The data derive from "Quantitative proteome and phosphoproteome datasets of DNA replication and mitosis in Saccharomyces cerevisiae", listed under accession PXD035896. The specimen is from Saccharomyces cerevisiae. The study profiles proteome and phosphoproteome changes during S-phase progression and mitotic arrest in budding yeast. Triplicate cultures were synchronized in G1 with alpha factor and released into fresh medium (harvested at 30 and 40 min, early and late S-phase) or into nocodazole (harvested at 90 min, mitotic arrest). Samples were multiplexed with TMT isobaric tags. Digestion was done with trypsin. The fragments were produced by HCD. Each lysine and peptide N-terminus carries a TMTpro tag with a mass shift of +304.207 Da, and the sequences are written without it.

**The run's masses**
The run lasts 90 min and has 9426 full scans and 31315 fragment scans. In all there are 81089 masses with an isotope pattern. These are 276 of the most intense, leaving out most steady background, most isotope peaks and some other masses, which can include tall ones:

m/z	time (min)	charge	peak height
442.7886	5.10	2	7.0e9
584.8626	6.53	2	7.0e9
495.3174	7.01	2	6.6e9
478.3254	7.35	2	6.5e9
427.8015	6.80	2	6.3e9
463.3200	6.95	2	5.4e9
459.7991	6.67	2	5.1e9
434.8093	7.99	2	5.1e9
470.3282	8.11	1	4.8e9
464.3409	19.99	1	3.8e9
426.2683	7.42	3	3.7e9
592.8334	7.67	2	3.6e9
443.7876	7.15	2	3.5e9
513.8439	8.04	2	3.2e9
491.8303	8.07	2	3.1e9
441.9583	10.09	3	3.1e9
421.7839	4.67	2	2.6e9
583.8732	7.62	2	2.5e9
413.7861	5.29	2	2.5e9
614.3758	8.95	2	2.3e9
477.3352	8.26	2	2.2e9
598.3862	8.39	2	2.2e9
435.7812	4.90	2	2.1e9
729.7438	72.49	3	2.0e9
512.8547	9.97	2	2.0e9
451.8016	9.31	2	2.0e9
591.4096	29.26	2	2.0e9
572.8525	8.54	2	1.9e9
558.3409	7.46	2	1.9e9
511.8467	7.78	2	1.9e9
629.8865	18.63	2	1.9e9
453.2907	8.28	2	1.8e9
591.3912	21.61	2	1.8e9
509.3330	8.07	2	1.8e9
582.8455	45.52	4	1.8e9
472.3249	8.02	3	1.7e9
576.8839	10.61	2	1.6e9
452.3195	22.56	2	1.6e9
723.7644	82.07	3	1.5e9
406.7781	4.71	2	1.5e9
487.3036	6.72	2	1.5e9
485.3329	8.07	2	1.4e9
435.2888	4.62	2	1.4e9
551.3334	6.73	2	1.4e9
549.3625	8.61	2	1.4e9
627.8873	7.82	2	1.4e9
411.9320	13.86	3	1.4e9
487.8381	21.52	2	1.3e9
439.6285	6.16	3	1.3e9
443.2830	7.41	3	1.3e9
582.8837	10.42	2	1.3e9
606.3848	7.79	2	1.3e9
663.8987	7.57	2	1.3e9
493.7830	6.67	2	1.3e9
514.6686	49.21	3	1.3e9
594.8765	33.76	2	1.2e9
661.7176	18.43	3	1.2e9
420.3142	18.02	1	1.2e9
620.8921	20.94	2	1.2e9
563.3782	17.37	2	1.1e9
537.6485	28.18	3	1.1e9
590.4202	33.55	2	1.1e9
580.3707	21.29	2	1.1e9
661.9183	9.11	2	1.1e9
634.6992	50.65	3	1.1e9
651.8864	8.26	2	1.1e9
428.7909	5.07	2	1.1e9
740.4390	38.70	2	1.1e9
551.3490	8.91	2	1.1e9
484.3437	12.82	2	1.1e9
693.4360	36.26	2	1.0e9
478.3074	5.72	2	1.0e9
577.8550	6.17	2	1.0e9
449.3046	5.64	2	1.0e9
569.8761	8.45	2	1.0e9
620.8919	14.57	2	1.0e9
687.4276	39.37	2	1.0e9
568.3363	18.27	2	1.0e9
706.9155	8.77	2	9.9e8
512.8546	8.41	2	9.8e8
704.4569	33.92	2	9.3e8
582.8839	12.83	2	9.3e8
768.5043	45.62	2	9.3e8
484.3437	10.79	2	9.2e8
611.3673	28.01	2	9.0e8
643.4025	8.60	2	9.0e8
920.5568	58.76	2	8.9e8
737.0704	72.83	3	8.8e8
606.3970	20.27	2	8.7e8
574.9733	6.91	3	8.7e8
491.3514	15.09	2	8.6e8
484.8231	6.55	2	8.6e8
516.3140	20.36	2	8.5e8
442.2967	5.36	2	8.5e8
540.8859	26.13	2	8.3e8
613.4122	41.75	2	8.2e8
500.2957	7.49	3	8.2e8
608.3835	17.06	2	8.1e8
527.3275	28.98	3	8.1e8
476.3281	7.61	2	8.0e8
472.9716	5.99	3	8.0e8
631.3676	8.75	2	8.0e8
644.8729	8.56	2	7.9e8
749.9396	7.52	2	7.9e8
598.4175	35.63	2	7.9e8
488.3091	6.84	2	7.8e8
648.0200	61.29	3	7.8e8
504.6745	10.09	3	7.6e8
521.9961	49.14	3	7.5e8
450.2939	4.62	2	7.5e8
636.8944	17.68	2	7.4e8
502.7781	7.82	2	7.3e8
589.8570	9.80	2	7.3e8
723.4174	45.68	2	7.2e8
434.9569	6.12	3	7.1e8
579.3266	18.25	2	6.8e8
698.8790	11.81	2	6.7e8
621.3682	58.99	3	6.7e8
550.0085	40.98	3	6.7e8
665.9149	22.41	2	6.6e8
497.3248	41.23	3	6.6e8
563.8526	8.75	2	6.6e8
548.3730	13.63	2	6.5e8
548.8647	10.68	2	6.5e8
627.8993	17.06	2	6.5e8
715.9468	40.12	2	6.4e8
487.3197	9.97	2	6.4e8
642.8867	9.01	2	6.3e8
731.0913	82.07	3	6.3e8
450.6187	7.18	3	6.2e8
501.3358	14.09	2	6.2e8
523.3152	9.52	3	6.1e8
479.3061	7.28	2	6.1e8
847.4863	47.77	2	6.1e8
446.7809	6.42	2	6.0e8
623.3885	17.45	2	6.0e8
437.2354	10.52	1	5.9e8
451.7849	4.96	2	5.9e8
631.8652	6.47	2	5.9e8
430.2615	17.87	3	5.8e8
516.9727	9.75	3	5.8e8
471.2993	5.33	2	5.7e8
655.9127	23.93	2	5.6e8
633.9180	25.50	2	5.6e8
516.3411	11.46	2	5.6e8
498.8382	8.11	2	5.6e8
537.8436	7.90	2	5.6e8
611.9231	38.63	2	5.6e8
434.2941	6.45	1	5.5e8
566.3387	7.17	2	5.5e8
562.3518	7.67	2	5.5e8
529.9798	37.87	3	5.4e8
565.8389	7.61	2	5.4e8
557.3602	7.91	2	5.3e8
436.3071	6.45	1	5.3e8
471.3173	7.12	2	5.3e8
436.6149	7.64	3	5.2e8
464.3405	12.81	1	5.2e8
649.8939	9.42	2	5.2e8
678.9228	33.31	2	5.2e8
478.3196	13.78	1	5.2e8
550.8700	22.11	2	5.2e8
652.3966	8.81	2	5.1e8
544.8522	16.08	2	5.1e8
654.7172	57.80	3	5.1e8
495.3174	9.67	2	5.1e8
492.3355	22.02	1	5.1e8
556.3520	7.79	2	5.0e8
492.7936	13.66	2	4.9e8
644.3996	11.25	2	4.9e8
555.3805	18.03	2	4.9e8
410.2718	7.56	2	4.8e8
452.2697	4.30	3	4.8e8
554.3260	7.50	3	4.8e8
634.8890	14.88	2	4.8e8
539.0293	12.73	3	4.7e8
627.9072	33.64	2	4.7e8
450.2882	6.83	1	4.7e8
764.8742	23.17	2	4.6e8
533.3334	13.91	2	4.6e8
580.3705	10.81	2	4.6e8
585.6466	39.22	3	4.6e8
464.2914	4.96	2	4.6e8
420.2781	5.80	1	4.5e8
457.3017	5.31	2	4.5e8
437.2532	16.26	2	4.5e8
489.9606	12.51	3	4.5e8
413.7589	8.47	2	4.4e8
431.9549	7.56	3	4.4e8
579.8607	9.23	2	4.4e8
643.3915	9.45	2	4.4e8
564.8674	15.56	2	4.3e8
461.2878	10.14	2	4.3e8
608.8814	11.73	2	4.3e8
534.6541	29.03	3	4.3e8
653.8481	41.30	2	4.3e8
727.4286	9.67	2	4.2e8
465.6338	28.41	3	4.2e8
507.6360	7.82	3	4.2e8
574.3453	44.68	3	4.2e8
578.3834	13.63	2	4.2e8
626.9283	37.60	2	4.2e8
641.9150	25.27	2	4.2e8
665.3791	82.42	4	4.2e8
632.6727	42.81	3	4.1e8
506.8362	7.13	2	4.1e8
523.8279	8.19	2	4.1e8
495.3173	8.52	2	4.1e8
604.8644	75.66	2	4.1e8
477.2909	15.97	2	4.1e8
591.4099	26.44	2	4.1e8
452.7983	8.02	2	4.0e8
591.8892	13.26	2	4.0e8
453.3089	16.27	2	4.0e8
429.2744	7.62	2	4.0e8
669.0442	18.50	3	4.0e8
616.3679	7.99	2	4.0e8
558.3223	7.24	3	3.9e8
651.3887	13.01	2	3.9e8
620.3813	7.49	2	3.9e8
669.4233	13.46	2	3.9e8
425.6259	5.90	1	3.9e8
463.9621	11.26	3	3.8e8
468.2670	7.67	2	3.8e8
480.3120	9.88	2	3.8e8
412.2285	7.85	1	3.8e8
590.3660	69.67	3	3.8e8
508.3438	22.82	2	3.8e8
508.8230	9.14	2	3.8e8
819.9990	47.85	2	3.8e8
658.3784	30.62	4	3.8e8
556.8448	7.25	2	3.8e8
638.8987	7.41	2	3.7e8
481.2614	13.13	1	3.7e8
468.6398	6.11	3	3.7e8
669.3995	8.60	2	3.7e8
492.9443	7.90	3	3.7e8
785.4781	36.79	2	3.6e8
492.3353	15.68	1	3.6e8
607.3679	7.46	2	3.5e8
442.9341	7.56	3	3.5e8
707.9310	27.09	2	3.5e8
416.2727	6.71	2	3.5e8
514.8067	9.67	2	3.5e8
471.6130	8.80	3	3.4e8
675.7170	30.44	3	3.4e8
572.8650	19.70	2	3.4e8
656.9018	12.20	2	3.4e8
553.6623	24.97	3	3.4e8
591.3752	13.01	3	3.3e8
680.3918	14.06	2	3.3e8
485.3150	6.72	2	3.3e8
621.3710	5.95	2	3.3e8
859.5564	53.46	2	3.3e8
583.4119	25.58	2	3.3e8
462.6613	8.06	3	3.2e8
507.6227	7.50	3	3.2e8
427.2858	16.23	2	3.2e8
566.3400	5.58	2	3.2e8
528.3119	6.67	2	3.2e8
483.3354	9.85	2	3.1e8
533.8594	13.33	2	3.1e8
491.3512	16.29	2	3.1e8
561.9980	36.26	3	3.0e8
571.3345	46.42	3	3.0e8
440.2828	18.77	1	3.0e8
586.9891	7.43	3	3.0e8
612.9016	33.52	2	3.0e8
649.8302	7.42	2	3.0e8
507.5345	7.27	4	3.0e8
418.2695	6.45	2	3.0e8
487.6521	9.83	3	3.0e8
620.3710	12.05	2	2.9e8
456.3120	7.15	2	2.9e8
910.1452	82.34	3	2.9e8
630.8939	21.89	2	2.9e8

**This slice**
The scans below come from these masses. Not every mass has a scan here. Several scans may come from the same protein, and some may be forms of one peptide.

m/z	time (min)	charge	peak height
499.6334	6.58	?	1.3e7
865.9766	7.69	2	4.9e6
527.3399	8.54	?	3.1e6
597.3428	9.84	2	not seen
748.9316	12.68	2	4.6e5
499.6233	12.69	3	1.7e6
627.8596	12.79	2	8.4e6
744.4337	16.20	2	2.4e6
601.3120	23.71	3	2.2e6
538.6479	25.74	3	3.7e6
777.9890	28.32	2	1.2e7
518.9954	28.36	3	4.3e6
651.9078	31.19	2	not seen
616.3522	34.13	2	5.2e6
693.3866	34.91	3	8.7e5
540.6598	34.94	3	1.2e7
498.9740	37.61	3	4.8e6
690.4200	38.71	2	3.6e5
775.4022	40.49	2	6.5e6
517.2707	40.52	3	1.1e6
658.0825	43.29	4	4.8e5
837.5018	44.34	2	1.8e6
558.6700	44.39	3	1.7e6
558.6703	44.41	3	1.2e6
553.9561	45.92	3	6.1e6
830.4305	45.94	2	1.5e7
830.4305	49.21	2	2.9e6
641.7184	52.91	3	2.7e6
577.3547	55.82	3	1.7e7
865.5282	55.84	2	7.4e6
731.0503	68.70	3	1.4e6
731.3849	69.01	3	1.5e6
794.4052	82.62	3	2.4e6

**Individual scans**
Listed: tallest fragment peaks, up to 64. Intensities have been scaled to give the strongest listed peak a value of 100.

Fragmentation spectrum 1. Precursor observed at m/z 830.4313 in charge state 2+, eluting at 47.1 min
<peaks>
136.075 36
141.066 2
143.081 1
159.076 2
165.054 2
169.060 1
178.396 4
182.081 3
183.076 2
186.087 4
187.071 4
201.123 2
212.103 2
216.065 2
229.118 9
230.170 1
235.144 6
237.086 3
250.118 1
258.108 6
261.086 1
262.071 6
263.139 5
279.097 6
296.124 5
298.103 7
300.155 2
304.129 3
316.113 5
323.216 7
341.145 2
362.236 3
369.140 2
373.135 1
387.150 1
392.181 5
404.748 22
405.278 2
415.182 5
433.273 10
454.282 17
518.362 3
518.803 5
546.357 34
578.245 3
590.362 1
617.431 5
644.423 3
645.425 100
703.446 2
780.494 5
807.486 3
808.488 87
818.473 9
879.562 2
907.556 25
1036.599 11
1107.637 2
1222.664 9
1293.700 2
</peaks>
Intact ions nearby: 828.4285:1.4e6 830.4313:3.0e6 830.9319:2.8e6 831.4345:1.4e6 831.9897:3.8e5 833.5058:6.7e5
Call: GALVYVEADAANY
Confidence in the match: confident, 99%
Peak labels: 645.425 [b4]; 808.488 [b5]; 136.075 [Imm-Y]; 546.357 [b3]; 907.556 [b6]; 1036.599 [b7]; 433.273 [b2]; 229.118 [internal-VE]; 1222.664 [b9]; 298.103 [internal-EAD-H2O]; 258.108 [internal-ADA]; 279.097 [y2-NH3]; 235.144 [internal-VY-CO]; 392.181 [internal-YVE]; 263.139 [internal-VY]; 780.494 [a5]; 316.113 [internal-EAD]; 415.182 [internal-VEAD]; 296.124 [y2]; 617.431 [a4]; 186.087 [internal-AN]; 187.071 [internal-AD]; 182.081 [y1]; 518.362 [a3]; 362.236 [b1]; 879.562 [a6]; 1293.700 [b10]; 1107.637 [b8]; 300.155 [internal-VEA]; 201.123 [internal-VE-CO]; 159.076 [internal-AD-CO]; 405.278 [a2]; 387.150 [internal-EADA]; 143.081 [internal-AA]

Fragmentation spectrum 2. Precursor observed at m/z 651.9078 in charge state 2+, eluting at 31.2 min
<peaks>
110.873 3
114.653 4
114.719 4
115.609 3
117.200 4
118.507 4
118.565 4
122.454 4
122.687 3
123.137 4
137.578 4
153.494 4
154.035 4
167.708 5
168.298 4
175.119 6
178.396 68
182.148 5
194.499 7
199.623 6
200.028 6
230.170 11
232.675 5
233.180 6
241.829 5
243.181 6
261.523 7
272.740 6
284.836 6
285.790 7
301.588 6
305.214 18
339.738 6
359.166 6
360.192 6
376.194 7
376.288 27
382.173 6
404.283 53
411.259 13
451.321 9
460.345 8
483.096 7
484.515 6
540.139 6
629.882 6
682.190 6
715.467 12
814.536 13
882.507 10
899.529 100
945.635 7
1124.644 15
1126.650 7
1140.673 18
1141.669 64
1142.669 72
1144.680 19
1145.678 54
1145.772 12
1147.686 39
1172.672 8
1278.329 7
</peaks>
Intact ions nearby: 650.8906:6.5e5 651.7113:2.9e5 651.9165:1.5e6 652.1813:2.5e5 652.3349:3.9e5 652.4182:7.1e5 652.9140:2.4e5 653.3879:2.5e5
Call: VPTLVINSR
Confidence in the match: fairly confident, 95%
Peak labels: 899.529 [y8]; 404.283 [b1]; 376.288 [a1]; 305.214 [intact tag]; 411.259 [internal-PTLV]; 814.536 [b5]; 715.467 [b4]; 882.507 [y8-NH3]; 376.194 [y3]; 359.166 [y3-NH3]; 175.119 [y1]

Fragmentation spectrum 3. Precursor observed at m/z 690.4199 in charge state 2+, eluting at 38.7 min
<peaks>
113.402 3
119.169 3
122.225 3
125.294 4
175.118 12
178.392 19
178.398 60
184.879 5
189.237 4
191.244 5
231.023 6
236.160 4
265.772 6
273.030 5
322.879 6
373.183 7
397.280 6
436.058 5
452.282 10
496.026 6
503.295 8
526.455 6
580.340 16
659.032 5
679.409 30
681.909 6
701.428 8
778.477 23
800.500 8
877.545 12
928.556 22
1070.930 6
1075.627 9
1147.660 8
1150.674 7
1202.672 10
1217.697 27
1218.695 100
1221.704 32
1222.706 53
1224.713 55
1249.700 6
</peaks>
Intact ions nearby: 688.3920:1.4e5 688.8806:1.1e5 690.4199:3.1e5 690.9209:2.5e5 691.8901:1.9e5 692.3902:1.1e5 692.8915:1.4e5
Call: FQVVVLNTR
Confidence in the match: confident, 99%
Peak labels: 679.409 [b3]; 778.477 [b4]; 928.556 [y8]; 580.340 [b2]; 175.118 [y1]; 877.545 [b5]; 452.282 [b1]; 701.428 [y6]; 800.500 [y7]; 503.295 [y4]; 373.183 [y3-NH3]; 681.909 [prec-NH3^2+]

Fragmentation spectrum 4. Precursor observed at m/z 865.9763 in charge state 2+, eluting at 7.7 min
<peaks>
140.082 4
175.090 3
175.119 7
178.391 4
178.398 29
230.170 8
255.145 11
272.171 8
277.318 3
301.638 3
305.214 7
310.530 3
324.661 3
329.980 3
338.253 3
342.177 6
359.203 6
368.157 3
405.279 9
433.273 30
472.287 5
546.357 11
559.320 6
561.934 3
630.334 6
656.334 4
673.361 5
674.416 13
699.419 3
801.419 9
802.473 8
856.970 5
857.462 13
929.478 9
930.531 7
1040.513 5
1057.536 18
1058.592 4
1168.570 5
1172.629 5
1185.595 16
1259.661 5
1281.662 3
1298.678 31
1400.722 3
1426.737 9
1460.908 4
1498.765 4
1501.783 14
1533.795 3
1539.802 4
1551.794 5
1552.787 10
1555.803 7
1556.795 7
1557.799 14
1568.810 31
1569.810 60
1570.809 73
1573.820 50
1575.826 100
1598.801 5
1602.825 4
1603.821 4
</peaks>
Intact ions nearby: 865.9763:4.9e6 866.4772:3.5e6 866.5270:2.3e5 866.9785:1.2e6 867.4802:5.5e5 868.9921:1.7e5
Call: QLQQQQNSLSPR
Confidence in the match: confident, 99%
Peak labels: 1298.678 [y11]; 433.273 [b1]; 1057.536 [y9]; 1185.595 [y10]; 674.416 [b3]; 857.462 [prec-NH3^2+]; 546.357 [b2]; 255.145 [y2-NH3]; 929.478 [y8]; 801.419 [y7]; 405.279 [a1]; 802.473 [b4]; 272.171 [y2]; 930.531 [b5]; 175.119 [y1]; 305.214 [intact tag]; 359.203 [y3]; 342.177 [y3-NH3]; 559.320 [y5]; 1168.570 [y10-NH3]; 1040.513 [y9-NH3]; 1259.661 [b8]; 472.287 [y4]; 856.970 [prec-H2O^2+]; 673.361 [y6]; 1172.629 [b7]; 1539.802 [b11-NH3]; 656.334 [y6-NH3]; 1058.592 [b6]; 1281.662 [y11-NH3]

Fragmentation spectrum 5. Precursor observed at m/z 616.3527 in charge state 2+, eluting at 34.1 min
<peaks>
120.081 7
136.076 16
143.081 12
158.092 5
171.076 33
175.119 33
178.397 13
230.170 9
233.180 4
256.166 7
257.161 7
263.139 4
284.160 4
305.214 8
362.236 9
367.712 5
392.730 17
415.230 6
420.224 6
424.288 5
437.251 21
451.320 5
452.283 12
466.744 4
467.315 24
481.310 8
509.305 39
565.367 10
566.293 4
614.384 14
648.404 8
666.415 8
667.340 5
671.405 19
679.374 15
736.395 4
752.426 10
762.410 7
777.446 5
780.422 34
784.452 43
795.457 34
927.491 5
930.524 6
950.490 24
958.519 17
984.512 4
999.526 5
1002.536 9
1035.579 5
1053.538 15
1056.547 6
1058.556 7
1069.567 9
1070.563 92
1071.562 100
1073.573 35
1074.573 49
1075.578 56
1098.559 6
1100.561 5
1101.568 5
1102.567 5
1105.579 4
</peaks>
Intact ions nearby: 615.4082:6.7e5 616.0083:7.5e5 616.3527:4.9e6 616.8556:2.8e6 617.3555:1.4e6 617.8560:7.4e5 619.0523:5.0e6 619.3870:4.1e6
Call: FLTEYVR
Confidence in the match: confident, 99%
Peak labels: 780.422 [y6]; 795.457 [b4]; 175.119 [y1]; 437.251 [y3]; 958.519 [b5]; 136.076 [Imm-Y]; 452.283 [b1]; 565.367 [b2]; 666.415 [b3]; 648.404 [b3-H2O]; 305.214 [intact tag]; 762.410 [y6-H2O]; 257.161 [y2-NH3]; 120.081 [Imm-F]; 930.524 [a5]; 420.224 [y3-NH3]; 158.092 [y1-NH3]; 667.340 [y5]; 424.288 [a1]; 777.446 [b4-H2O]; 566.293 [y4]

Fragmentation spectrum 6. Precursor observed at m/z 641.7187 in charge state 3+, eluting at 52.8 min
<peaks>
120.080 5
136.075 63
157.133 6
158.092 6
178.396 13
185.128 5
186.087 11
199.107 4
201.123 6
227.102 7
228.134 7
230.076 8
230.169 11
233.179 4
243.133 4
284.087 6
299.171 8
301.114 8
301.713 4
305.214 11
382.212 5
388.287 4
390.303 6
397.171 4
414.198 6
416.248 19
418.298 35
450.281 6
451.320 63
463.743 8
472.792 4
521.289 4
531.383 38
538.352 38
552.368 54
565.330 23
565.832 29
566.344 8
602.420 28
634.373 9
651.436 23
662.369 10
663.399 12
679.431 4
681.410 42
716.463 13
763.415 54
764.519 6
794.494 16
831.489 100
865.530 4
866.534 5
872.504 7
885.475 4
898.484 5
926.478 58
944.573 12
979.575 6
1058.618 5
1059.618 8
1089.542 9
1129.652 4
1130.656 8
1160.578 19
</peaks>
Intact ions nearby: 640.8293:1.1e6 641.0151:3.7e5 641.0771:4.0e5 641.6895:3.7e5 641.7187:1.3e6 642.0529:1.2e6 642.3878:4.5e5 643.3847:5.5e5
Call: ILANDINALETK
Confidence in the match: confident, 99%
Peak labels: 831.489 [b5]; 451.320 [y1]; 552.368 [y2]; 681.410 [y3]; 531.383 [b2]; 418.298 [b1]; 602.420 [b3]; 794.494 [y4]; 716.463 [b4]; 663.399 [y3-H2O]; 944.573 [b6]; 305.214 [intact tag]; 186.087 [internal-AN]; 299.171 [internal-LAN]; 301.114 [internal-AND]; 230.076 [internal-ND]; 228.134 [internal-IN]; 390.303 [a1]; 157.133 [internal-LA-CO]; 158.092 [internal-AN-CO]; 979.575 [y6]; 414.198 [internal-LAND]; 1058.618 [b7]; 185.128 [internal-LA]; 866.534 [y5 M+1]; 865.530 [y5]; 1129.652 [b8]; 243.133 [internal-LE]

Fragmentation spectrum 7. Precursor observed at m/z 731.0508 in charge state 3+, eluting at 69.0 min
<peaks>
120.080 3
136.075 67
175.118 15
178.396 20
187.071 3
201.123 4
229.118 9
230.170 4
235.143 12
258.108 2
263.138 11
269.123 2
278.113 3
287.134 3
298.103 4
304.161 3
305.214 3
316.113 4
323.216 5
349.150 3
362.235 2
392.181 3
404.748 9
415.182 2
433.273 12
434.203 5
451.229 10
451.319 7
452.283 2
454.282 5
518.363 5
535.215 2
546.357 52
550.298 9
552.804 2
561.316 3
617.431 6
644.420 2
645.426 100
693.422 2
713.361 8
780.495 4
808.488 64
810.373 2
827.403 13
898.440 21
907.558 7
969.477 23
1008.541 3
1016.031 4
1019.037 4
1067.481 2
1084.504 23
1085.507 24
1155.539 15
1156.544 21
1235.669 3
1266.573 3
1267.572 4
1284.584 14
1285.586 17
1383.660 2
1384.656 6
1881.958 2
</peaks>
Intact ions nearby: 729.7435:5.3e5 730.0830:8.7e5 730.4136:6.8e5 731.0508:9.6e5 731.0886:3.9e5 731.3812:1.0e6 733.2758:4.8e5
Relative to scan 1, this peptide measures about 531.28 Da heavier. The peaks in common include that scan's b1, b2, b3, b4, b5 and b6. Moved by the same mass: scan 1's y1 to 713.361 (y5 here), y2 to 827.403 (y6 here).
Call: GALVYVEADAANYVFER
Confidence in the match: confident, 99%
Peak labels: 645.426 [b4]; 136.075 [Imm-Y]; 808.488 [b5]; 546.357 [b3]; 1085.507 [y9 M+1]; 1084.504 [y9]; 969.477 [y8]; 898.440 [y7]; 1156.544 [y10 M+1]; 1285.586 [y11 M+1]; 1155.539 [y10]; 175.118 [y1]; 1284.584 [y11]; 827.403 [y6]; 433.273 [b2]; 235.143 [internal-VY-CO]; 263.138 [internal-VY]; 451.229 [y3]; 229.118 [internal-VE]; 550.298 [y4]; 713.361 [y5]; 907.558 [b6]; 617.431 [a4]; 434.203 [y3-NH3]; 518.363 [a3]; 1267.572 [y11-H2O M+1]; 298.103 [internal-EAD-H2O]; 201.123 [internal-VE-CO]; 780.495 [a5]; 316.113 [internal-EAD]; 304.161 [y2]; 305.214 [intact tag]; 1266.573 [y11-H2O]; 392.181 [internal-YVE]; 187.071 [internal-AD]; 287.134 [y2-NH3]; 349.150 [internal-ANY]; 278.113 [internal-NY]; 120.080 [Imm-F]; 1067.481 [y9-NH3]; 1383.660 [y12]; 362.235 [b1]; 415.182 [internal-VEAD]; 258.108 [internal-ADA]; 810.373 [y6-NH3]

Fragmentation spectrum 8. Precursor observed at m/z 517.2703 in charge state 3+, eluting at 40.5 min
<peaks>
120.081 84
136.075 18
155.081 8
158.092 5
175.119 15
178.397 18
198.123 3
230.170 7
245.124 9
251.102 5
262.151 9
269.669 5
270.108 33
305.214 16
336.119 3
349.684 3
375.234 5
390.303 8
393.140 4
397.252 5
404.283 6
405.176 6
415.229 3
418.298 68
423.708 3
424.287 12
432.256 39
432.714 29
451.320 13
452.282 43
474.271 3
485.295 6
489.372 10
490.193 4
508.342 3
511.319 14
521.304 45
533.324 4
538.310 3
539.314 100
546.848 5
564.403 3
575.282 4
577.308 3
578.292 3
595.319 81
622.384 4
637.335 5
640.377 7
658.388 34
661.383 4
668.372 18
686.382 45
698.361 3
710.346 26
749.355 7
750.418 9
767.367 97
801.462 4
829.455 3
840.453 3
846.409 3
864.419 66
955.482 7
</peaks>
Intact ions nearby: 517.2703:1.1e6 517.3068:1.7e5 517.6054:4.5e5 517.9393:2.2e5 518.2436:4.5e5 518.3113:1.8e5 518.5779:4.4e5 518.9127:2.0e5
Call: FSFPGDYGISR
Confidence in the match: confident, 99%
Peak labels: 539.314 [b2]; 767.367 [y7]; 120.081 [Imm-F]; 595.319 [y5]; 864.419 [y8]; 521.304 [b2-H2O]; 686.382 [b3]; 452.282 [b1]; 432.256 [y4]; 658.388 [a3]; 270.108 [internal-PGD]; 432.714 [y8^2+]; 710.346 [y6]; 136.075 [Imm-Y]; 668.372 [b3-H2O]; 305.214 [intact tag]; 175.119 [y1]; 511.319 [a2]; 424.287 [a1]; 245.124 [y2-NH3]; 262.151 [y2]; 155.081 [internal-PG]; 955.482 [b6]; 749.355 [y7-H2O]; 158.092 [y1-NH3]; 375.234 [y3]; 393.140 [internal-GDYG]; 490.193 [internal-PGDYG]; 846.409 [y8-H2O]; 336.119 [internal-GDY]; 415.229 [y4-NH3]; 423.708 [y8-H2O^2+]; 577.308 [y5-H2O]; 578.292 [y5-NH3]; 840.453 [b5]

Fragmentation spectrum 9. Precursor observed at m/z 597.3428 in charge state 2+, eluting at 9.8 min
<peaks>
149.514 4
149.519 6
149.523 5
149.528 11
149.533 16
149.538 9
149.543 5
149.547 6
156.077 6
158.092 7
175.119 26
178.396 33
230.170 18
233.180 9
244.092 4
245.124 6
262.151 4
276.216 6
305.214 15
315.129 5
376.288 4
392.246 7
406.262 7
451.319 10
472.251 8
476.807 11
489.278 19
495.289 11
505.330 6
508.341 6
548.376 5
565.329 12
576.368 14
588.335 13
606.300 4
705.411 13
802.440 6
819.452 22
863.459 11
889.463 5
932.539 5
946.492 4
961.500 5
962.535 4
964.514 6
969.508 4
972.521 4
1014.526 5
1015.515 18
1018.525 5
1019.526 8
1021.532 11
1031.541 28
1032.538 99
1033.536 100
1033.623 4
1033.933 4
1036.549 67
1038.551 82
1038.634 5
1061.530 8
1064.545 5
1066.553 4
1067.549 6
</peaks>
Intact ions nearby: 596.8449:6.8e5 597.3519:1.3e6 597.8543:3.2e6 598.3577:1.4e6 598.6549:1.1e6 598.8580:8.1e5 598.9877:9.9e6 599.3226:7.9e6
Call: SLAENLSR
Confidence in the match: confident, 99%
Peak labels: 175.119 [y1]; 819.452 [b5]; 489.278 [y4]; 305.214 [intact tag]; 576.368 [b3]; 705.411 [b4]; 588.335 [prec-H2O^2+]; 472.251 [y4-NH3]; 158.092 [y1-NH3]; 392.246 [b1]; 505.330 [b2]; 245.124 [y2-NH3]; 802.440 [y7]; 932.539 [b6]; 548.376 [a3]; 262.151 [y2]

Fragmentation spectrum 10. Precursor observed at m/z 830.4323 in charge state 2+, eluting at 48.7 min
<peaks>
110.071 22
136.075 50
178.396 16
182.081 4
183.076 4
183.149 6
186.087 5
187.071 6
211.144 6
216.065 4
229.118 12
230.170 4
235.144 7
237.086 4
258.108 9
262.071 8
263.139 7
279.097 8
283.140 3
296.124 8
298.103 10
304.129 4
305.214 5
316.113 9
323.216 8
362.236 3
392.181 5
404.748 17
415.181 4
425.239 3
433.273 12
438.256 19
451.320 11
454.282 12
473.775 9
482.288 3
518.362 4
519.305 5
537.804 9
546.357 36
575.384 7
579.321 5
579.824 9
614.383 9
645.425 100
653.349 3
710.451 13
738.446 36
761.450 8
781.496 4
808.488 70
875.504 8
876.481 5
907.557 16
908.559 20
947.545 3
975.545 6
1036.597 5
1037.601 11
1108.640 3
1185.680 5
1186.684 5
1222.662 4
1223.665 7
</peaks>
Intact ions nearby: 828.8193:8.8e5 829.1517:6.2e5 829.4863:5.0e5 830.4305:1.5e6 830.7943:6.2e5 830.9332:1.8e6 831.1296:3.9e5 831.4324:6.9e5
Same precursor as scan 1, but 2 min later. The peaks in common include scan 1's b3, b4, b5, b6, b7, b9, y1 and y2.
Call: GALVYVEADAANY
Confidence in the match: confident, 99%
Peak labels: 645.425 [b4]; 808.488 [b5]; 136.075 [Imm-Y]; 546.357 [b3]; 907.557 [b6]; 433.273 [b2]; 229.118 [internal-VE]; 298.103 [internal-EAD-H2O]; 316.113 [internal-EAD]; 258.108 [internal-ADA]; 296.124 [y2]; 279.097 [y2-NH3]; 235.144 [internal-VY-CO]; 263.139 [internal-VY]; 187.071 [internal-AD]; 392.181 [internal-YVE]; 1036.597 [b7]; 305.214 [intact tag]; 186.087 [internal-AN]; 1222.662 [b9]; 415.181 [internal-VEAD]; 182.081 [y1]; 518.362 [a3]; 362.236 [b1]

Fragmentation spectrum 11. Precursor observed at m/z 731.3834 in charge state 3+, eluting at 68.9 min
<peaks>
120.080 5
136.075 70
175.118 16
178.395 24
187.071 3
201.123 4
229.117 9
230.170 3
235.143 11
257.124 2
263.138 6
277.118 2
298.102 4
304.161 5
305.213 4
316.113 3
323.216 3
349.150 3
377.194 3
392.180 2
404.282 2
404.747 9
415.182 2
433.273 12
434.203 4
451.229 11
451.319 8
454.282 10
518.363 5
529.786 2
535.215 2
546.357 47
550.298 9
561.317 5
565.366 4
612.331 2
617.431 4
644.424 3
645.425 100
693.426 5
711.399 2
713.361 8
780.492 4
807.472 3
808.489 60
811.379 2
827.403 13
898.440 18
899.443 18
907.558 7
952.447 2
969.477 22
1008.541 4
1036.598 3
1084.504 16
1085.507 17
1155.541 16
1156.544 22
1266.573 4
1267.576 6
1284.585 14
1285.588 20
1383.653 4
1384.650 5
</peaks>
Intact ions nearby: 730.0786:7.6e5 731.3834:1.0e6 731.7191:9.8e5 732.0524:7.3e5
Call: GALVYVEADAANYVFER with an M+1 precursor
Confidence in the match: confident, 99%
Peak labels: 645.425 [b4]; 136.075 [Imm-Y]; 808.489 [b5]; 546.357 [b3]; 969.477 [y8]; 1156.544 [y10 M+1]; 1285.588 [y11 M+1]; 899.443 [y7 M+1]; 898.440 [y7]; 1085.507 [y9 M+1]; 1155.541 [y10]; 1084.504 [y9]; 175.118 [y1]; 1284.585 [y11]; 827.403 [y6]; 433.273 [b2]; 451.229 [y3]; 235.143 [internal-VY-CO]; 229.117 [internal-VE]; 550.298 [y4]; 713.361 [y5]; 907.558 [b6]; 1267.576 [y11-H2O M+1]; 263.138 [internal-VY]; 304.161 [y2]; 1384.650 [y12 M+1]; 518.363 [a3]; 120.080 [Imm-F]; 1383.653 [y12]; 298.102 [internal-EAD-H2O]; 201.123 [internal-VE-CO]; 617.431 [a4]; 1266.573 [y11-H2O]; 780.492 [a5]; 434.203 [y3-NH3]; 305.213 [intact tag]; 1036.598 [b7]; 187.071 [internal-AD]; 349.150 [internal-ANY]; 316.113 [internal-EAD]; 952.447 [y8-NH3]; 277.118 [internal-FE]; 392.180 [internal-YVE]; 257.124 [internal-AAN]; 415.182 [internal-VEAD]

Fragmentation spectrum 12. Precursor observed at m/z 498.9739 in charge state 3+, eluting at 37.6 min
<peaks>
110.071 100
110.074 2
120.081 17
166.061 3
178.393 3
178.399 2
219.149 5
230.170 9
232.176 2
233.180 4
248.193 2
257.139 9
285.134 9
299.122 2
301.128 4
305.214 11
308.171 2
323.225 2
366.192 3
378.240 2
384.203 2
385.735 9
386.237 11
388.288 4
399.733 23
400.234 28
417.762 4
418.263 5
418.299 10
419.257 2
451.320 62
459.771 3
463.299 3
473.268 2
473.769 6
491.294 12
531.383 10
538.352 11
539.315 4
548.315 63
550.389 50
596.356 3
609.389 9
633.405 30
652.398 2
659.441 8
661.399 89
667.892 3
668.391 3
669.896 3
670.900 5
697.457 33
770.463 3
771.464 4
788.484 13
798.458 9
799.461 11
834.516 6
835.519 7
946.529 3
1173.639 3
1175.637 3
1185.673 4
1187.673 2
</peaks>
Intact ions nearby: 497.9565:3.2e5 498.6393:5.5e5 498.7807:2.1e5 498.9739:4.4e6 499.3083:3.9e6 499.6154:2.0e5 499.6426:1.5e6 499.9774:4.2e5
Call: WGIHFVK
Confidence in the match: confident, 99%
Peak labels: 110.071 [Imm-H]; 661.399 [b3]; 548.315 [b2]; 451.320 [y1]; 550.389 [y2]; 697.457 [y3]; 633.405 [a3]; 399.733 [b4^2+]; 120.081 [Imm-F]; 491.294 [b1]; 305.214 [intact tag]; 257.139 [internal-HF-CO]; 798.458 [b4]; 285.134 [internal-HF]; 834.516 [y4]; 417.762 [y4^2+]; 463.299 [a1]; 770.463 [a4]; 308.171 [internal-GIH]; 473.268 [b5^2+]; 384.203 [internal-HFV]

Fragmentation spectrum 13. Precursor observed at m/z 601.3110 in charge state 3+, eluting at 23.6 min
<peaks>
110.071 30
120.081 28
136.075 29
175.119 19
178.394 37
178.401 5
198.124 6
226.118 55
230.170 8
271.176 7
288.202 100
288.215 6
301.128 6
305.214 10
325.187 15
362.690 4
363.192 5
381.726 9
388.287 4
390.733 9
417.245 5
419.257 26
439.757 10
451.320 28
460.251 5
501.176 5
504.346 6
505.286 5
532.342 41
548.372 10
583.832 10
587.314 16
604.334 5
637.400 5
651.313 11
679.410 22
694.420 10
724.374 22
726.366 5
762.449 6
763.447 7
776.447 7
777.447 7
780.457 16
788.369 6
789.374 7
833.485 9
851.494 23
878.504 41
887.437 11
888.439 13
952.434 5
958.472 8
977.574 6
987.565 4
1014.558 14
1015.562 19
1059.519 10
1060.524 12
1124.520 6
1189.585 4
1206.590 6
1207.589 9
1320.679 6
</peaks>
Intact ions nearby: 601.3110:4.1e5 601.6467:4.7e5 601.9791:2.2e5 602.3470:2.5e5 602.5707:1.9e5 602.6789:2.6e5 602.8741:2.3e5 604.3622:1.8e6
Call: NLFTAYHTM[Oxidation]DIR
Confidence in the match: confident, 99%
Peak labels: 288.202 [y2]; 532.342 [b2]; 110.071 [Imm-H]; 136.075 [Imm-Y]; 120.081 [Imm-F]; 419.257 [b1]; 851.494 [b5]; 679.410 [b3]; 724.374 [y6-CH4SO]; 175.119 [y1]; 587.314 [y5-CH4SO]; 780.457 [b4]; 1014.558 [b6]; 1060.524 [y9-CH4SO M+1]; 651.313 [y5]; 887.437 [y7-CH4SO]; 305.214 [intact tag]; 1059.519 [y9-CH4SO]; 833.485 [b5-H2O]; 958.472 [y8-CH4SO]; 271.176 [y2-NH3]; 504.346 [a2]; 301.128 [internal-YH]; 762.449 [b4-H2O]; 1206.590 [y10-CH4SO]; 788.369 [y6]; 501.176 [internal-HTM[Oxidation]D]

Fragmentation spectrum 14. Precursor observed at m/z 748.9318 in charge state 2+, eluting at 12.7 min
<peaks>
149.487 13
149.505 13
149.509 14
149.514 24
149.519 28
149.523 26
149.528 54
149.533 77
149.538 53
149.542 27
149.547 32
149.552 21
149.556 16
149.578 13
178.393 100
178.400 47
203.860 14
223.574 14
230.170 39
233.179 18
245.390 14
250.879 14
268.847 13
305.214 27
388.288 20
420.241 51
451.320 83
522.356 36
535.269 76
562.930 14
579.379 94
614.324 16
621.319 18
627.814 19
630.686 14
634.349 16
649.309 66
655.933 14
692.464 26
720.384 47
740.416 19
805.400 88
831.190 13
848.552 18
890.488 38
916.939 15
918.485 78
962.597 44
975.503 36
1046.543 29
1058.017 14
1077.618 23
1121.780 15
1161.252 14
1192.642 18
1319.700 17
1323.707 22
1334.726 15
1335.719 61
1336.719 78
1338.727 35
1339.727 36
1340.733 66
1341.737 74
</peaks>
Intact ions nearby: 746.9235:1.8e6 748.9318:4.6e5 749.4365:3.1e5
Call: DDNVGLGAK
Confidence in the match: confident, 99%
Peak labels: 579.379 [y3]; 805.400 [b5]; 451.320 [y1]; 918.485 [b6]; 535.269 [b2]; 649.309 [b3]; 420.241 [b1]; 962.597 [y7]; 890.488 [a6]; 975.503 [b7]; 522.356 [y2]; 1046.543 [b8]; 305.214 [intact tag]; 692.464 [y4]; 1077.618 [y8]; 740.416 [prec-NH3^2+]; 621.319 [a3]; 848.552 [y6]

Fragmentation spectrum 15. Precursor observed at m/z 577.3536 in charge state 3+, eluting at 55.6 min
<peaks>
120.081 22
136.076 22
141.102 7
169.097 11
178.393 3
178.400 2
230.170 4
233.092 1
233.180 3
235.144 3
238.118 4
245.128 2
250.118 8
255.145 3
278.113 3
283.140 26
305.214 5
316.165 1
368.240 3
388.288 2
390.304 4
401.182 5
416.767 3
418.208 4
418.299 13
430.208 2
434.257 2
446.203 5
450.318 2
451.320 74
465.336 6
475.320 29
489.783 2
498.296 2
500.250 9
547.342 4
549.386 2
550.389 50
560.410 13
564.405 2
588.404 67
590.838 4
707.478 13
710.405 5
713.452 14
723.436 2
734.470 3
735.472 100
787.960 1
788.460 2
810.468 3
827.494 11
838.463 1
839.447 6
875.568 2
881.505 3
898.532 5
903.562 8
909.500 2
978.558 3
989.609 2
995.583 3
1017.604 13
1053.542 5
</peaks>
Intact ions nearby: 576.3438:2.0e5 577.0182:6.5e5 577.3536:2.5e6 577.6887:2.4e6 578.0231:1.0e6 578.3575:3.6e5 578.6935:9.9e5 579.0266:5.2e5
Call: IGIFPANYVK
Confidence in the match: confident, 99%
Peak labels: 735.472 [b4]; 451.320 [y1]; 588.404 [b3]; 550.389 [y2]; 475.320 [b2]; 283.140 [internal-PAN]; 120.081 [Imm-F]; 136.076 [Imm-Y]; 713.452 [y3]; 560.410 [a3]; 707.478 [a4]; 1017.604 [b7]; 418.299 [b1]; 827.494 [y4]; 169.097 [internal-PA]; 250.118 [internal-NY-CO]; 903.562 [b6]; 141.102 [internal-PA-CO]; 446.203 [internal-PANY]; 305.214 [intact tag]; 898.532 [y5]; 390.304 [a1]; 278.113 [internal-NY]; 881.505 [y5-NH3]; 978.558 [y6-NH3]; 810.468 [y4-NH3]; 995.583 [y6]; 430.208 [internal-FPAN]; 989.609 [a7]; 489.783 [y6-NH3^2+]; 875.568 [a6]; 245.128 [internal-FP]; 498.296 [y6^2+]; 316.165 [internal-FPA]

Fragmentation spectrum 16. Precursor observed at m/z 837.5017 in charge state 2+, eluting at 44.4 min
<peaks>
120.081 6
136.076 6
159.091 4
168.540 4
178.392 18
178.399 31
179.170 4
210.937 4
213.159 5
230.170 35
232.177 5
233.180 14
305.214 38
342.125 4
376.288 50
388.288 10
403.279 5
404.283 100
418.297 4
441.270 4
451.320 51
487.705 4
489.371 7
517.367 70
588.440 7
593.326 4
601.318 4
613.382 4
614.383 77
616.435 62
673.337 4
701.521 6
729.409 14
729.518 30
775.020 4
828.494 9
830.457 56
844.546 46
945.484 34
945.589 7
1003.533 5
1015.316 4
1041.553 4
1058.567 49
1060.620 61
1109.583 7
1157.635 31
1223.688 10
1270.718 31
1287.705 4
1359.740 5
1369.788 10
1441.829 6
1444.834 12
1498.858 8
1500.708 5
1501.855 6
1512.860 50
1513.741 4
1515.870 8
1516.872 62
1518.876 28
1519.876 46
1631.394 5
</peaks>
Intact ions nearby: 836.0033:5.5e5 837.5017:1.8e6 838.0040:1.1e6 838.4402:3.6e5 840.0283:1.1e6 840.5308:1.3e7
Call: VLVLDTDYK
Confidence in the match: confident, 99%
Peak labels: 404.283 [b1]; 614.383 [y2]; 517.367 [b2]; 616.435 [b3]; 1060.620 [b7]; 830.457 [y4]; 451.320 [y1]; 376.288 [a1]; 1058.567 [y6]; 844.546 [b5]; 305.214 [intact tag]; 945.484 [y5]; 1270.718 [y8]; 1157.635 [y7]; 729.518 [b4]; 729.409 [y3]; 1223.688 [b8]; 828.494 [prec-H2O^2+]; 588.440 [a3]; 489.371 [a2]; 945.589 [b6]; 701.521 [a4]; 136.076 [Imm-Y]; 213.159 [internal-LV]; 441.270 [internal-LVLD]

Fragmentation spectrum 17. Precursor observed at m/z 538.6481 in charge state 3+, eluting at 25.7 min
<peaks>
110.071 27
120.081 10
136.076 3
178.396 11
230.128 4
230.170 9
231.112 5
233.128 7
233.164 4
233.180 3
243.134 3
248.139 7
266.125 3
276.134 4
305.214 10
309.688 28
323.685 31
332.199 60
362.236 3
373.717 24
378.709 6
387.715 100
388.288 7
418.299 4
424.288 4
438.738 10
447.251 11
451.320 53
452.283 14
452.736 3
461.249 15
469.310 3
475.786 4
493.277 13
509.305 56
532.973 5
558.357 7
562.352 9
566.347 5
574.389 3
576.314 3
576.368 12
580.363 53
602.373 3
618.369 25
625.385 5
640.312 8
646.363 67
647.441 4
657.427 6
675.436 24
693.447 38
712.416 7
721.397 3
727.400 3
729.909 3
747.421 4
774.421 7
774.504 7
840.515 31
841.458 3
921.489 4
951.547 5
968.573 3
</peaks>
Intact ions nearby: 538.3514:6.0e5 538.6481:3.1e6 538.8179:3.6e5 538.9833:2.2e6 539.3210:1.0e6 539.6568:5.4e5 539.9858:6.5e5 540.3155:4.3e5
Call: FGHQFLEK
Confidence in the match: confident, 99%
Peak labels: 387.715 [b4^2+]; 646.363 [b3]; 509.305 [b2]; 451.320 [y1]; 580.363 [y2]; 693.447 [y3]; 840.515 [y4]; 323.685 [b3^2+]; 110.071 [Imm-H]; 618.369 [a3]; 675.436 [y3-H2O]; 461.249 [b5^2+]; 452.283 [b1]; 305.214 [intact tag]; 120.081 [Imm-F]; 562.352 [y2-H2O]; 774.421 [b4]; 248.139 [internal-QF-CO]; 378.709 [b4-H2O^2+]; 951.547 [y5-NH3]; 532.973 [prec-NH3^3+]; 475.786 [y5-H2O^2+]; 424.288 [a1]; 921.489 [b5]; 276.134 [internal-QF]; 266.125 [internal-HQ]; 452.736 [b5-NH3^2+]; 968.573 [y5]; 243.134 [internal-LE]

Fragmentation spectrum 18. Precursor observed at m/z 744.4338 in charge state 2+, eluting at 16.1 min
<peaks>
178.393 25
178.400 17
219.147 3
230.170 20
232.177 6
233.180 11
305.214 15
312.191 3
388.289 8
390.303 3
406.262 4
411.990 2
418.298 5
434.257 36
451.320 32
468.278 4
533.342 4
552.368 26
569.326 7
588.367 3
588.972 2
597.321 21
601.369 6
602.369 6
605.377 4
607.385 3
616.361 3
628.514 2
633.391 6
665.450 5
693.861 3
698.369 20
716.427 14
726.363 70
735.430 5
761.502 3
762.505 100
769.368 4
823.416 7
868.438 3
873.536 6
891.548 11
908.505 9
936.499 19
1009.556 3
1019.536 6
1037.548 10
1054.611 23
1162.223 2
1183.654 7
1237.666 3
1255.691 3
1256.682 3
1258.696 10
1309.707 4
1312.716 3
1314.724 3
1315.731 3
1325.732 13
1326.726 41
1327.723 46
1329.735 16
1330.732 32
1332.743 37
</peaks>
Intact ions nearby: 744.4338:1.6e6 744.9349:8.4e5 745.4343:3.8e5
Call: EYEPLTK
Confidence in the match: confident, 99%
Peak labels: 762.505 [y4]; 726.363 [b3]; 434.257 [b1]; 451.320 [y1]; 552.368 [y2]; 1054.611 [y6]; 597.321 [b2]; 698.369 [a3]; 936.499 [b5]; 305.214 [intact tag]; 891.548 [y5]; 1037.548 [b6]; 908.505 [a5]; 569.326 [a2]; 823.416 [b4]; 873.536 [y5-H2O]; 1019.536 [b6-H2O]; 665.450 [y3]; 735.430 [prec-H2O^2+]; 406.262 [a1]; 312.191 [internal-PLT]; 1009.556 [a6]

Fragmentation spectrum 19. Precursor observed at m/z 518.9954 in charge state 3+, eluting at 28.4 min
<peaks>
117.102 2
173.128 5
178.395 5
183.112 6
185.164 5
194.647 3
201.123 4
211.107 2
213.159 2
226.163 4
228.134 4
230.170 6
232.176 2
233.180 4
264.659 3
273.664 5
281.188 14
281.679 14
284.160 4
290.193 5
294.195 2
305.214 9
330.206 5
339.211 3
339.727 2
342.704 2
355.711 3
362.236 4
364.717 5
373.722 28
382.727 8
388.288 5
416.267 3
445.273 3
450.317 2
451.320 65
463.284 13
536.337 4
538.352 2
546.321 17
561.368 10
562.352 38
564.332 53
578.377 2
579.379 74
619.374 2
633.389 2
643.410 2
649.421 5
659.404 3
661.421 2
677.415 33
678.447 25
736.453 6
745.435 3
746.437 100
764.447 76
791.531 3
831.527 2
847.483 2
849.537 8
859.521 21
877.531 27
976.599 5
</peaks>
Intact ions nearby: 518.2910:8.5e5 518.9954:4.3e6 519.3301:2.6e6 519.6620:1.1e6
Call: GTTLSLVQK
Confidence in the match: confident, 99%
Peak labels: 746.437 [b5-H2O]; 764.447 [b5]; 579.379 [y2]; 451.320 [y1]; 564.332 [b3]; 562.352 [y2-NH3]; 677.415 [b4]; 877.531 [b6]; 678.447 [y3]; 859.521 [b6-H2O]; 546.321 [b3-H2O]; 281.679 [y2-NH3^2+]; 463.284 [b2]; 561.368 [y2-H2O]; 305.214 [intact tag]; 849.537 [a6]; 736.453 [a5]; 183.112 [internal-LS-H2O]; 649.421 [a4]; 173.128 [internal-LS-CO]; 290.193 [y2^2+]; 976.599 [b7]; 185.164 [internal-LV-CO]; 201.123 [internal-LS]; 362.236 [b1]; 228.134 [internal-VQ]; 536.337 [a3]; 226.163 [y1^2+]; 445.273 [b2-H2O]; 659.404 [b4-H2O]; 791.531 [y4]; 339.727 [y3^2+]; 213.159 [internal-LV]; 661.421 [y3-NH3]

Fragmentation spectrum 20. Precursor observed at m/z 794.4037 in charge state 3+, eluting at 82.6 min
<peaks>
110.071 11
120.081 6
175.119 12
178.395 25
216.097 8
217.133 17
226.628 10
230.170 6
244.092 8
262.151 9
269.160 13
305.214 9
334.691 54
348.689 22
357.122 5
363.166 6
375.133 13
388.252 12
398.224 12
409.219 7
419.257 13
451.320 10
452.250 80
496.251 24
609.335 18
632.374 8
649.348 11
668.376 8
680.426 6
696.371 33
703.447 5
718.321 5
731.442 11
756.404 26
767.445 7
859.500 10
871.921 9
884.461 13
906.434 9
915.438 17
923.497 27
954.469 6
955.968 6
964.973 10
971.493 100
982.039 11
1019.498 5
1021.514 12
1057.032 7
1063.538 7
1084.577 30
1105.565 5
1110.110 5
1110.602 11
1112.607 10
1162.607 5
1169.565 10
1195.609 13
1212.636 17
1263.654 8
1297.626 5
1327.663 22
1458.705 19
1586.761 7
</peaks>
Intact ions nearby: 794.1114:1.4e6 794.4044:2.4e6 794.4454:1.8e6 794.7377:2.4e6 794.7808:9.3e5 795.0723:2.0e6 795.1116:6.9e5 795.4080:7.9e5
Call: M[Oxidation]PFVQMDQISQFLSFSR
Confidence in the match: confident, 99%
Peak labels: 971.493 [y8]; 452.250 [b1]; 696.371 [b3]; 1084.577 [y9]; 923.497 [b5]; 756.404 [y6]; 496.251 [y4]; 1327.663 [y11]; 1458.705 [y12]; 609.335 [y5]; 1212.636 [y10]; 1195.609 [y10-NH3]; 375.133 [internal-QMD]; 884.461 [y7]; 175.119 [y1]; 731.442 [b4-CH4SO]; 1169.565 [b7]; 859.500 [b5-CH4SO]; 305.214 [intact tag]; 262.151 [y2]; 216.097 [internal-SQ]; 632.374 [b3-CH4SO]; 244.092 [internal-DQ]; 668.376 [a3]; 409.219 [y3]; 1586.761 [y13]; 120.081 [Imm-F]; 954.469 [y8-NH3]; 363.166 [internal-SQF]; 1105.565 [b7-CH4SO]; 718.321 [internal-PFVQMD]; 1297.626 [b8]

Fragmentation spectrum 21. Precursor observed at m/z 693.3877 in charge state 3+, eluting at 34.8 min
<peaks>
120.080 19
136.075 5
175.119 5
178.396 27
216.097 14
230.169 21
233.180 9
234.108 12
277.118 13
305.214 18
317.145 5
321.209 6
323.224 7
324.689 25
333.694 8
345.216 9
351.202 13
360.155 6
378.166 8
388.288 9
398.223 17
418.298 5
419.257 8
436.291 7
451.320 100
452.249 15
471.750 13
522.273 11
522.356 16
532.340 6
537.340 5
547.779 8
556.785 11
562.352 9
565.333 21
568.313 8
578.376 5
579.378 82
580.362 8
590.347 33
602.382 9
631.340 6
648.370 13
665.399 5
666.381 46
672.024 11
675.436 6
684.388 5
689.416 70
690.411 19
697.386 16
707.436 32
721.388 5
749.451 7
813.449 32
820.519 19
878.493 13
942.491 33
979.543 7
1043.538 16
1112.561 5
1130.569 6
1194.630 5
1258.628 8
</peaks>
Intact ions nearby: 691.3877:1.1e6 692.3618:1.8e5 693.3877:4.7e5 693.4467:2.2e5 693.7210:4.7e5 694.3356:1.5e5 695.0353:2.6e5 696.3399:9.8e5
Call: M[Oxidation]LTFETSQLQGAK
Confidence in the match: confident, 99%
Peak labels: 451.320 [y1]; 579.378 [y3]; 666.381 [b3]; 942.491 [b5]; 707.436 [y4]; 813.449 [b4]; 565.333 [b2]; 820.519 [y5]; 690.411 [y4-NH3]; 120.080 [Imm-F]; 305.214 [intact tag]; 522.356 [y2]; 1043.538 [b6]; 452.249 [b1]; 216.097 [internal-SQ]; 648.370 [b3-H2O]; 878.493 [b5-CH4SO]; 277.118 [internal-FE]; 562.352 [y3-NH3]; 602.382 [b3-CH4SO]; 378.166 [internal-TFE]; 1258.628 [b8]; 749.451 [b4-CH4SO]; 979.543 [b6-CH4SO]; 360.155 [internal-TFE-H2O]; 1130.569 [b7]; 1112.561 [b7-H2O]; 317.145 [internal-TSQ]; 537.340 [a2]; 1194.630 [b8-CH4SO]

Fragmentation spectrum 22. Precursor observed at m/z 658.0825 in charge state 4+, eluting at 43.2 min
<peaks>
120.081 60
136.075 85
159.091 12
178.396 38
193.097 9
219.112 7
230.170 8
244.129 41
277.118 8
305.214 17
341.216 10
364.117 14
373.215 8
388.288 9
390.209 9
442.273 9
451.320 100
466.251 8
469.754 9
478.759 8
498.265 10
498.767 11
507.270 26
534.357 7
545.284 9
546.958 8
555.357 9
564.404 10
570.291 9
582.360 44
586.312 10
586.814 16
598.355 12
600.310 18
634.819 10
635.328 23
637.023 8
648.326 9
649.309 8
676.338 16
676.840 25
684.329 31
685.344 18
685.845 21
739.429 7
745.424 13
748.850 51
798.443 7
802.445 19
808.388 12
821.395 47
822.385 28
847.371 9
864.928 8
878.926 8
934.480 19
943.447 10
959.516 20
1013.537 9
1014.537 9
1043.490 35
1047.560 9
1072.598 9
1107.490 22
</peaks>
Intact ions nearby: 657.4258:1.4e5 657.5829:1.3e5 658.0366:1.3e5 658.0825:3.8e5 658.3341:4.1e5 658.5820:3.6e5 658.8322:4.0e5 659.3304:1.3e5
Call: HLQDGTGWSTFEYGYMK with an M+1 precursor
Confidence in the match: confident, 99%
Peak labels: 451.320 [y1]; 136.075 [Imm-Y]; 120.081 [Imm-F]; 582.360 [y2]; 507.270 [b7^2+]; 685.845 [b10-H2O^2+ M+1]; 802.445 [y4]; 685.344 [b10-H2O^2+]; 600.310 [b8^2+]; 305.214 [intact tag]; 745.424 [y3]; 159.091 [Imm-W]; 808.388 [y10^2+]; 498.767 [b7-H2O^2+ M+1]; 634.819 [b9-H2O^2+]; 498.265 [b7-H2O^2+]; 1014.537 [b7 M+1]; 469.754 [b6-H2O^2+]; 555.357 [b2]; 442.273 [b1]; 1013.537 [b7]; 478.759 [b6^2+]; 277.118 [internal-FE]; 373.215 [y3^2+]; 798.443 [b4]

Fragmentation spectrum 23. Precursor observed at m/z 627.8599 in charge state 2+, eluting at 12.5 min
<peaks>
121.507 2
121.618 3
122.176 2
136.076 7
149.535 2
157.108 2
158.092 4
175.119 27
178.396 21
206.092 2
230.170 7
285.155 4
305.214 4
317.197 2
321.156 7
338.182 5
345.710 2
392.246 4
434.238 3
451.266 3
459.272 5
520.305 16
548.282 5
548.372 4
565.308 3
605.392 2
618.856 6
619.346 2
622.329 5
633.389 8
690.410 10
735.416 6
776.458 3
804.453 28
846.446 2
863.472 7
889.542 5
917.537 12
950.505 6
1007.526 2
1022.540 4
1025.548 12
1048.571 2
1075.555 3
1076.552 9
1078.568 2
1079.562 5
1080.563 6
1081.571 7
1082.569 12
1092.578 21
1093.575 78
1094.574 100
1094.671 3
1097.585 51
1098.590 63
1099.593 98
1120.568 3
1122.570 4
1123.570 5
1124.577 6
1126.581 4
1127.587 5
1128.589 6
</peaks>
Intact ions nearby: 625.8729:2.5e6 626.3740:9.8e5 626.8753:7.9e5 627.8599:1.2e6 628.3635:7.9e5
Call: SQLGNLYR
Confidence in the match: confident, 99%
Peak labels: 804.453 [b5]; 175.119 [y1]; 520.305 [b2]; 917.537 [b6]; 690.410 [b4]; 633.389 [b3]; 136.076 [Imm-Y]; 863.472 [y7]; 321.156 [y2-NH3]; 618.856 [prec-H2O^2+]; 735.416 [y6]; 622.329 [y5]; 548.282 [y4-NH3]; 338.182 [y2]; 889.542 [a6]; 285.155 [internal-LGN]; 392.246 [b1]; 158.092 [y1-NH3]; 305.214 [intact tag]; 434.238 [y3-NH3]; 776.458 [a5]; 451.266 [y3]; 565.308 [y4]; 605.392 [a3]; 157.108 [y1-H2O]; 619.346 [prec-NH3^2+]; 846.446 [y7-NH3]

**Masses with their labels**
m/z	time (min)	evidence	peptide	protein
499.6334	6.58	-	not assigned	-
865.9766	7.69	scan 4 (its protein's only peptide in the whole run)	QLQQQQNSLSPR	MIG1 (rests on one peptide)
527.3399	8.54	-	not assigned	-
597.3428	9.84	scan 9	SLAENLSR	EHT1
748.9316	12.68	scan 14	DDNVGLGAK	PXR1
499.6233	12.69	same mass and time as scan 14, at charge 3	DDNVGLGAK	PXR1
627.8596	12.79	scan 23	SQLGNLYR	NTF2
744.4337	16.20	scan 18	EYEPLTK	HSC82 (or a close relative)
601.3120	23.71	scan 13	NLFTAYHTM[Oxidation]DIR	EHT1
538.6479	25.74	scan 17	FGHQFLEK	PXR1
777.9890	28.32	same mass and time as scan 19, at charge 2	GTTLSLVQK	RIM1
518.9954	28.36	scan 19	GTTLSLVQK	RIM1
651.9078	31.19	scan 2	VPTLVINSR	EHT1
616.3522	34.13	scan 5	FLTEYVR	RIM1
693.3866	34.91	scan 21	M[Oxidation]LTFETSQLQGAK	NTF2
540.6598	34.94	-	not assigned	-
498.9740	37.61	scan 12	WGIHFVK	PXR1
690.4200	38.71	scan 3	FQVVVLNTR	EHT1
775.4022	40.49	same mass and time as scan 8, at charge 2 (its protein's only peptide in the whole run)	FSFPGDYGISR	PHO3 (rests on one peptide)
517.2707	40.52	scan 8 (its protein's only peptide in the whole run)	FSFPGDYGISR	PHO3 (rests on one peptide)
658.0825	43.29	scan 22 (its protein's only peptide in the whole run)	HLQDGTGWSTFEYGYMK with an M+1 precursor	SCP1 (rests on one peptide)
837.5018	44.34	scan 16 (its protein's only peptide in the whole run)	VLVLDTDYK	LGB of Bos taurus, a contaminant (rests on one peptide)
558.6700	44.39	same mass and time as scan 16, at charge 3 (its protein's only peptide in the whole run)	VLVLDTDYK	LGB of Bos taurus, a contaminant (rests on one peptide)
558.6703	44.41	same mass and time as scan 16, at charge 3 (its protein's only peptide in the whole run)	VLVLDTDYK	LGB of Bos taurus, a contaminant (rests on one peptide)
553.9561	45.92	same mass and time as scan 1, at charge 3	GALVYVEADAANY	RIM1
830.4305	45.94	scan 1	GALVYVEADAANY	RIM1
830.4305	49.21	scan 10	GALVYVEADAANY	RIM1
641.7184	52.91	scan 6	ILANDINALETK	EMP47
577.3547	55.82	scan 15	IGIFPANYVK	LSB1
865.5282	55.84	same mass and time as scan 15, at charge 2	IGIFPANYVK	LSB1
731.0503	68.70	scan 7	GALVYVEADAANYVFER	RIM1
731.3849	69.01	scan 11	GALVYVEADAANYVFER with an M+1 precursor	RIM1
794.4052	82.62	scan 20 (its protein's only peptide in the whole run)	M[Oxidation]PFVQMDQISQFLSFSR	SCP1 (rests on one peptide)

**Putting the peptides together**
- Scans 1, 5, 7, 10, 11 and 19: 4 peptides of Single-stranded DNA-binding protein RIM1, mitochondrial (RIM1, P32445). These scans cover residues 73-79, 81-97 and 103-111 of its 135 residues.
- Scans 2, 3, 9 and 13: 4 peptides of Medium-chain fatty acid ethyl ester synthase/esterase 2 (EHT1, P38295). These scans cover residues 185-192, 196-204, 215-226 and 385-393 of its 451 residues.
- Scans 12, 14 and 17: 3 peptides of Protein PXR1 (PXR1, P53335). These scans cover residues 28-35, 62-70 and 122-128 of its 271 residues.
- Scans 20 and 22: 2 peptides of Transgelin (SCP1, Q08873). These scans cover residues 85-101 and 166-182 of its 200 residues.
- Scans 21 and 23: 2 peptides of Nuclear transport factor 2 (NTF2, P33331). These scans cover residues 25-32 and 36-48 of its 125 residues.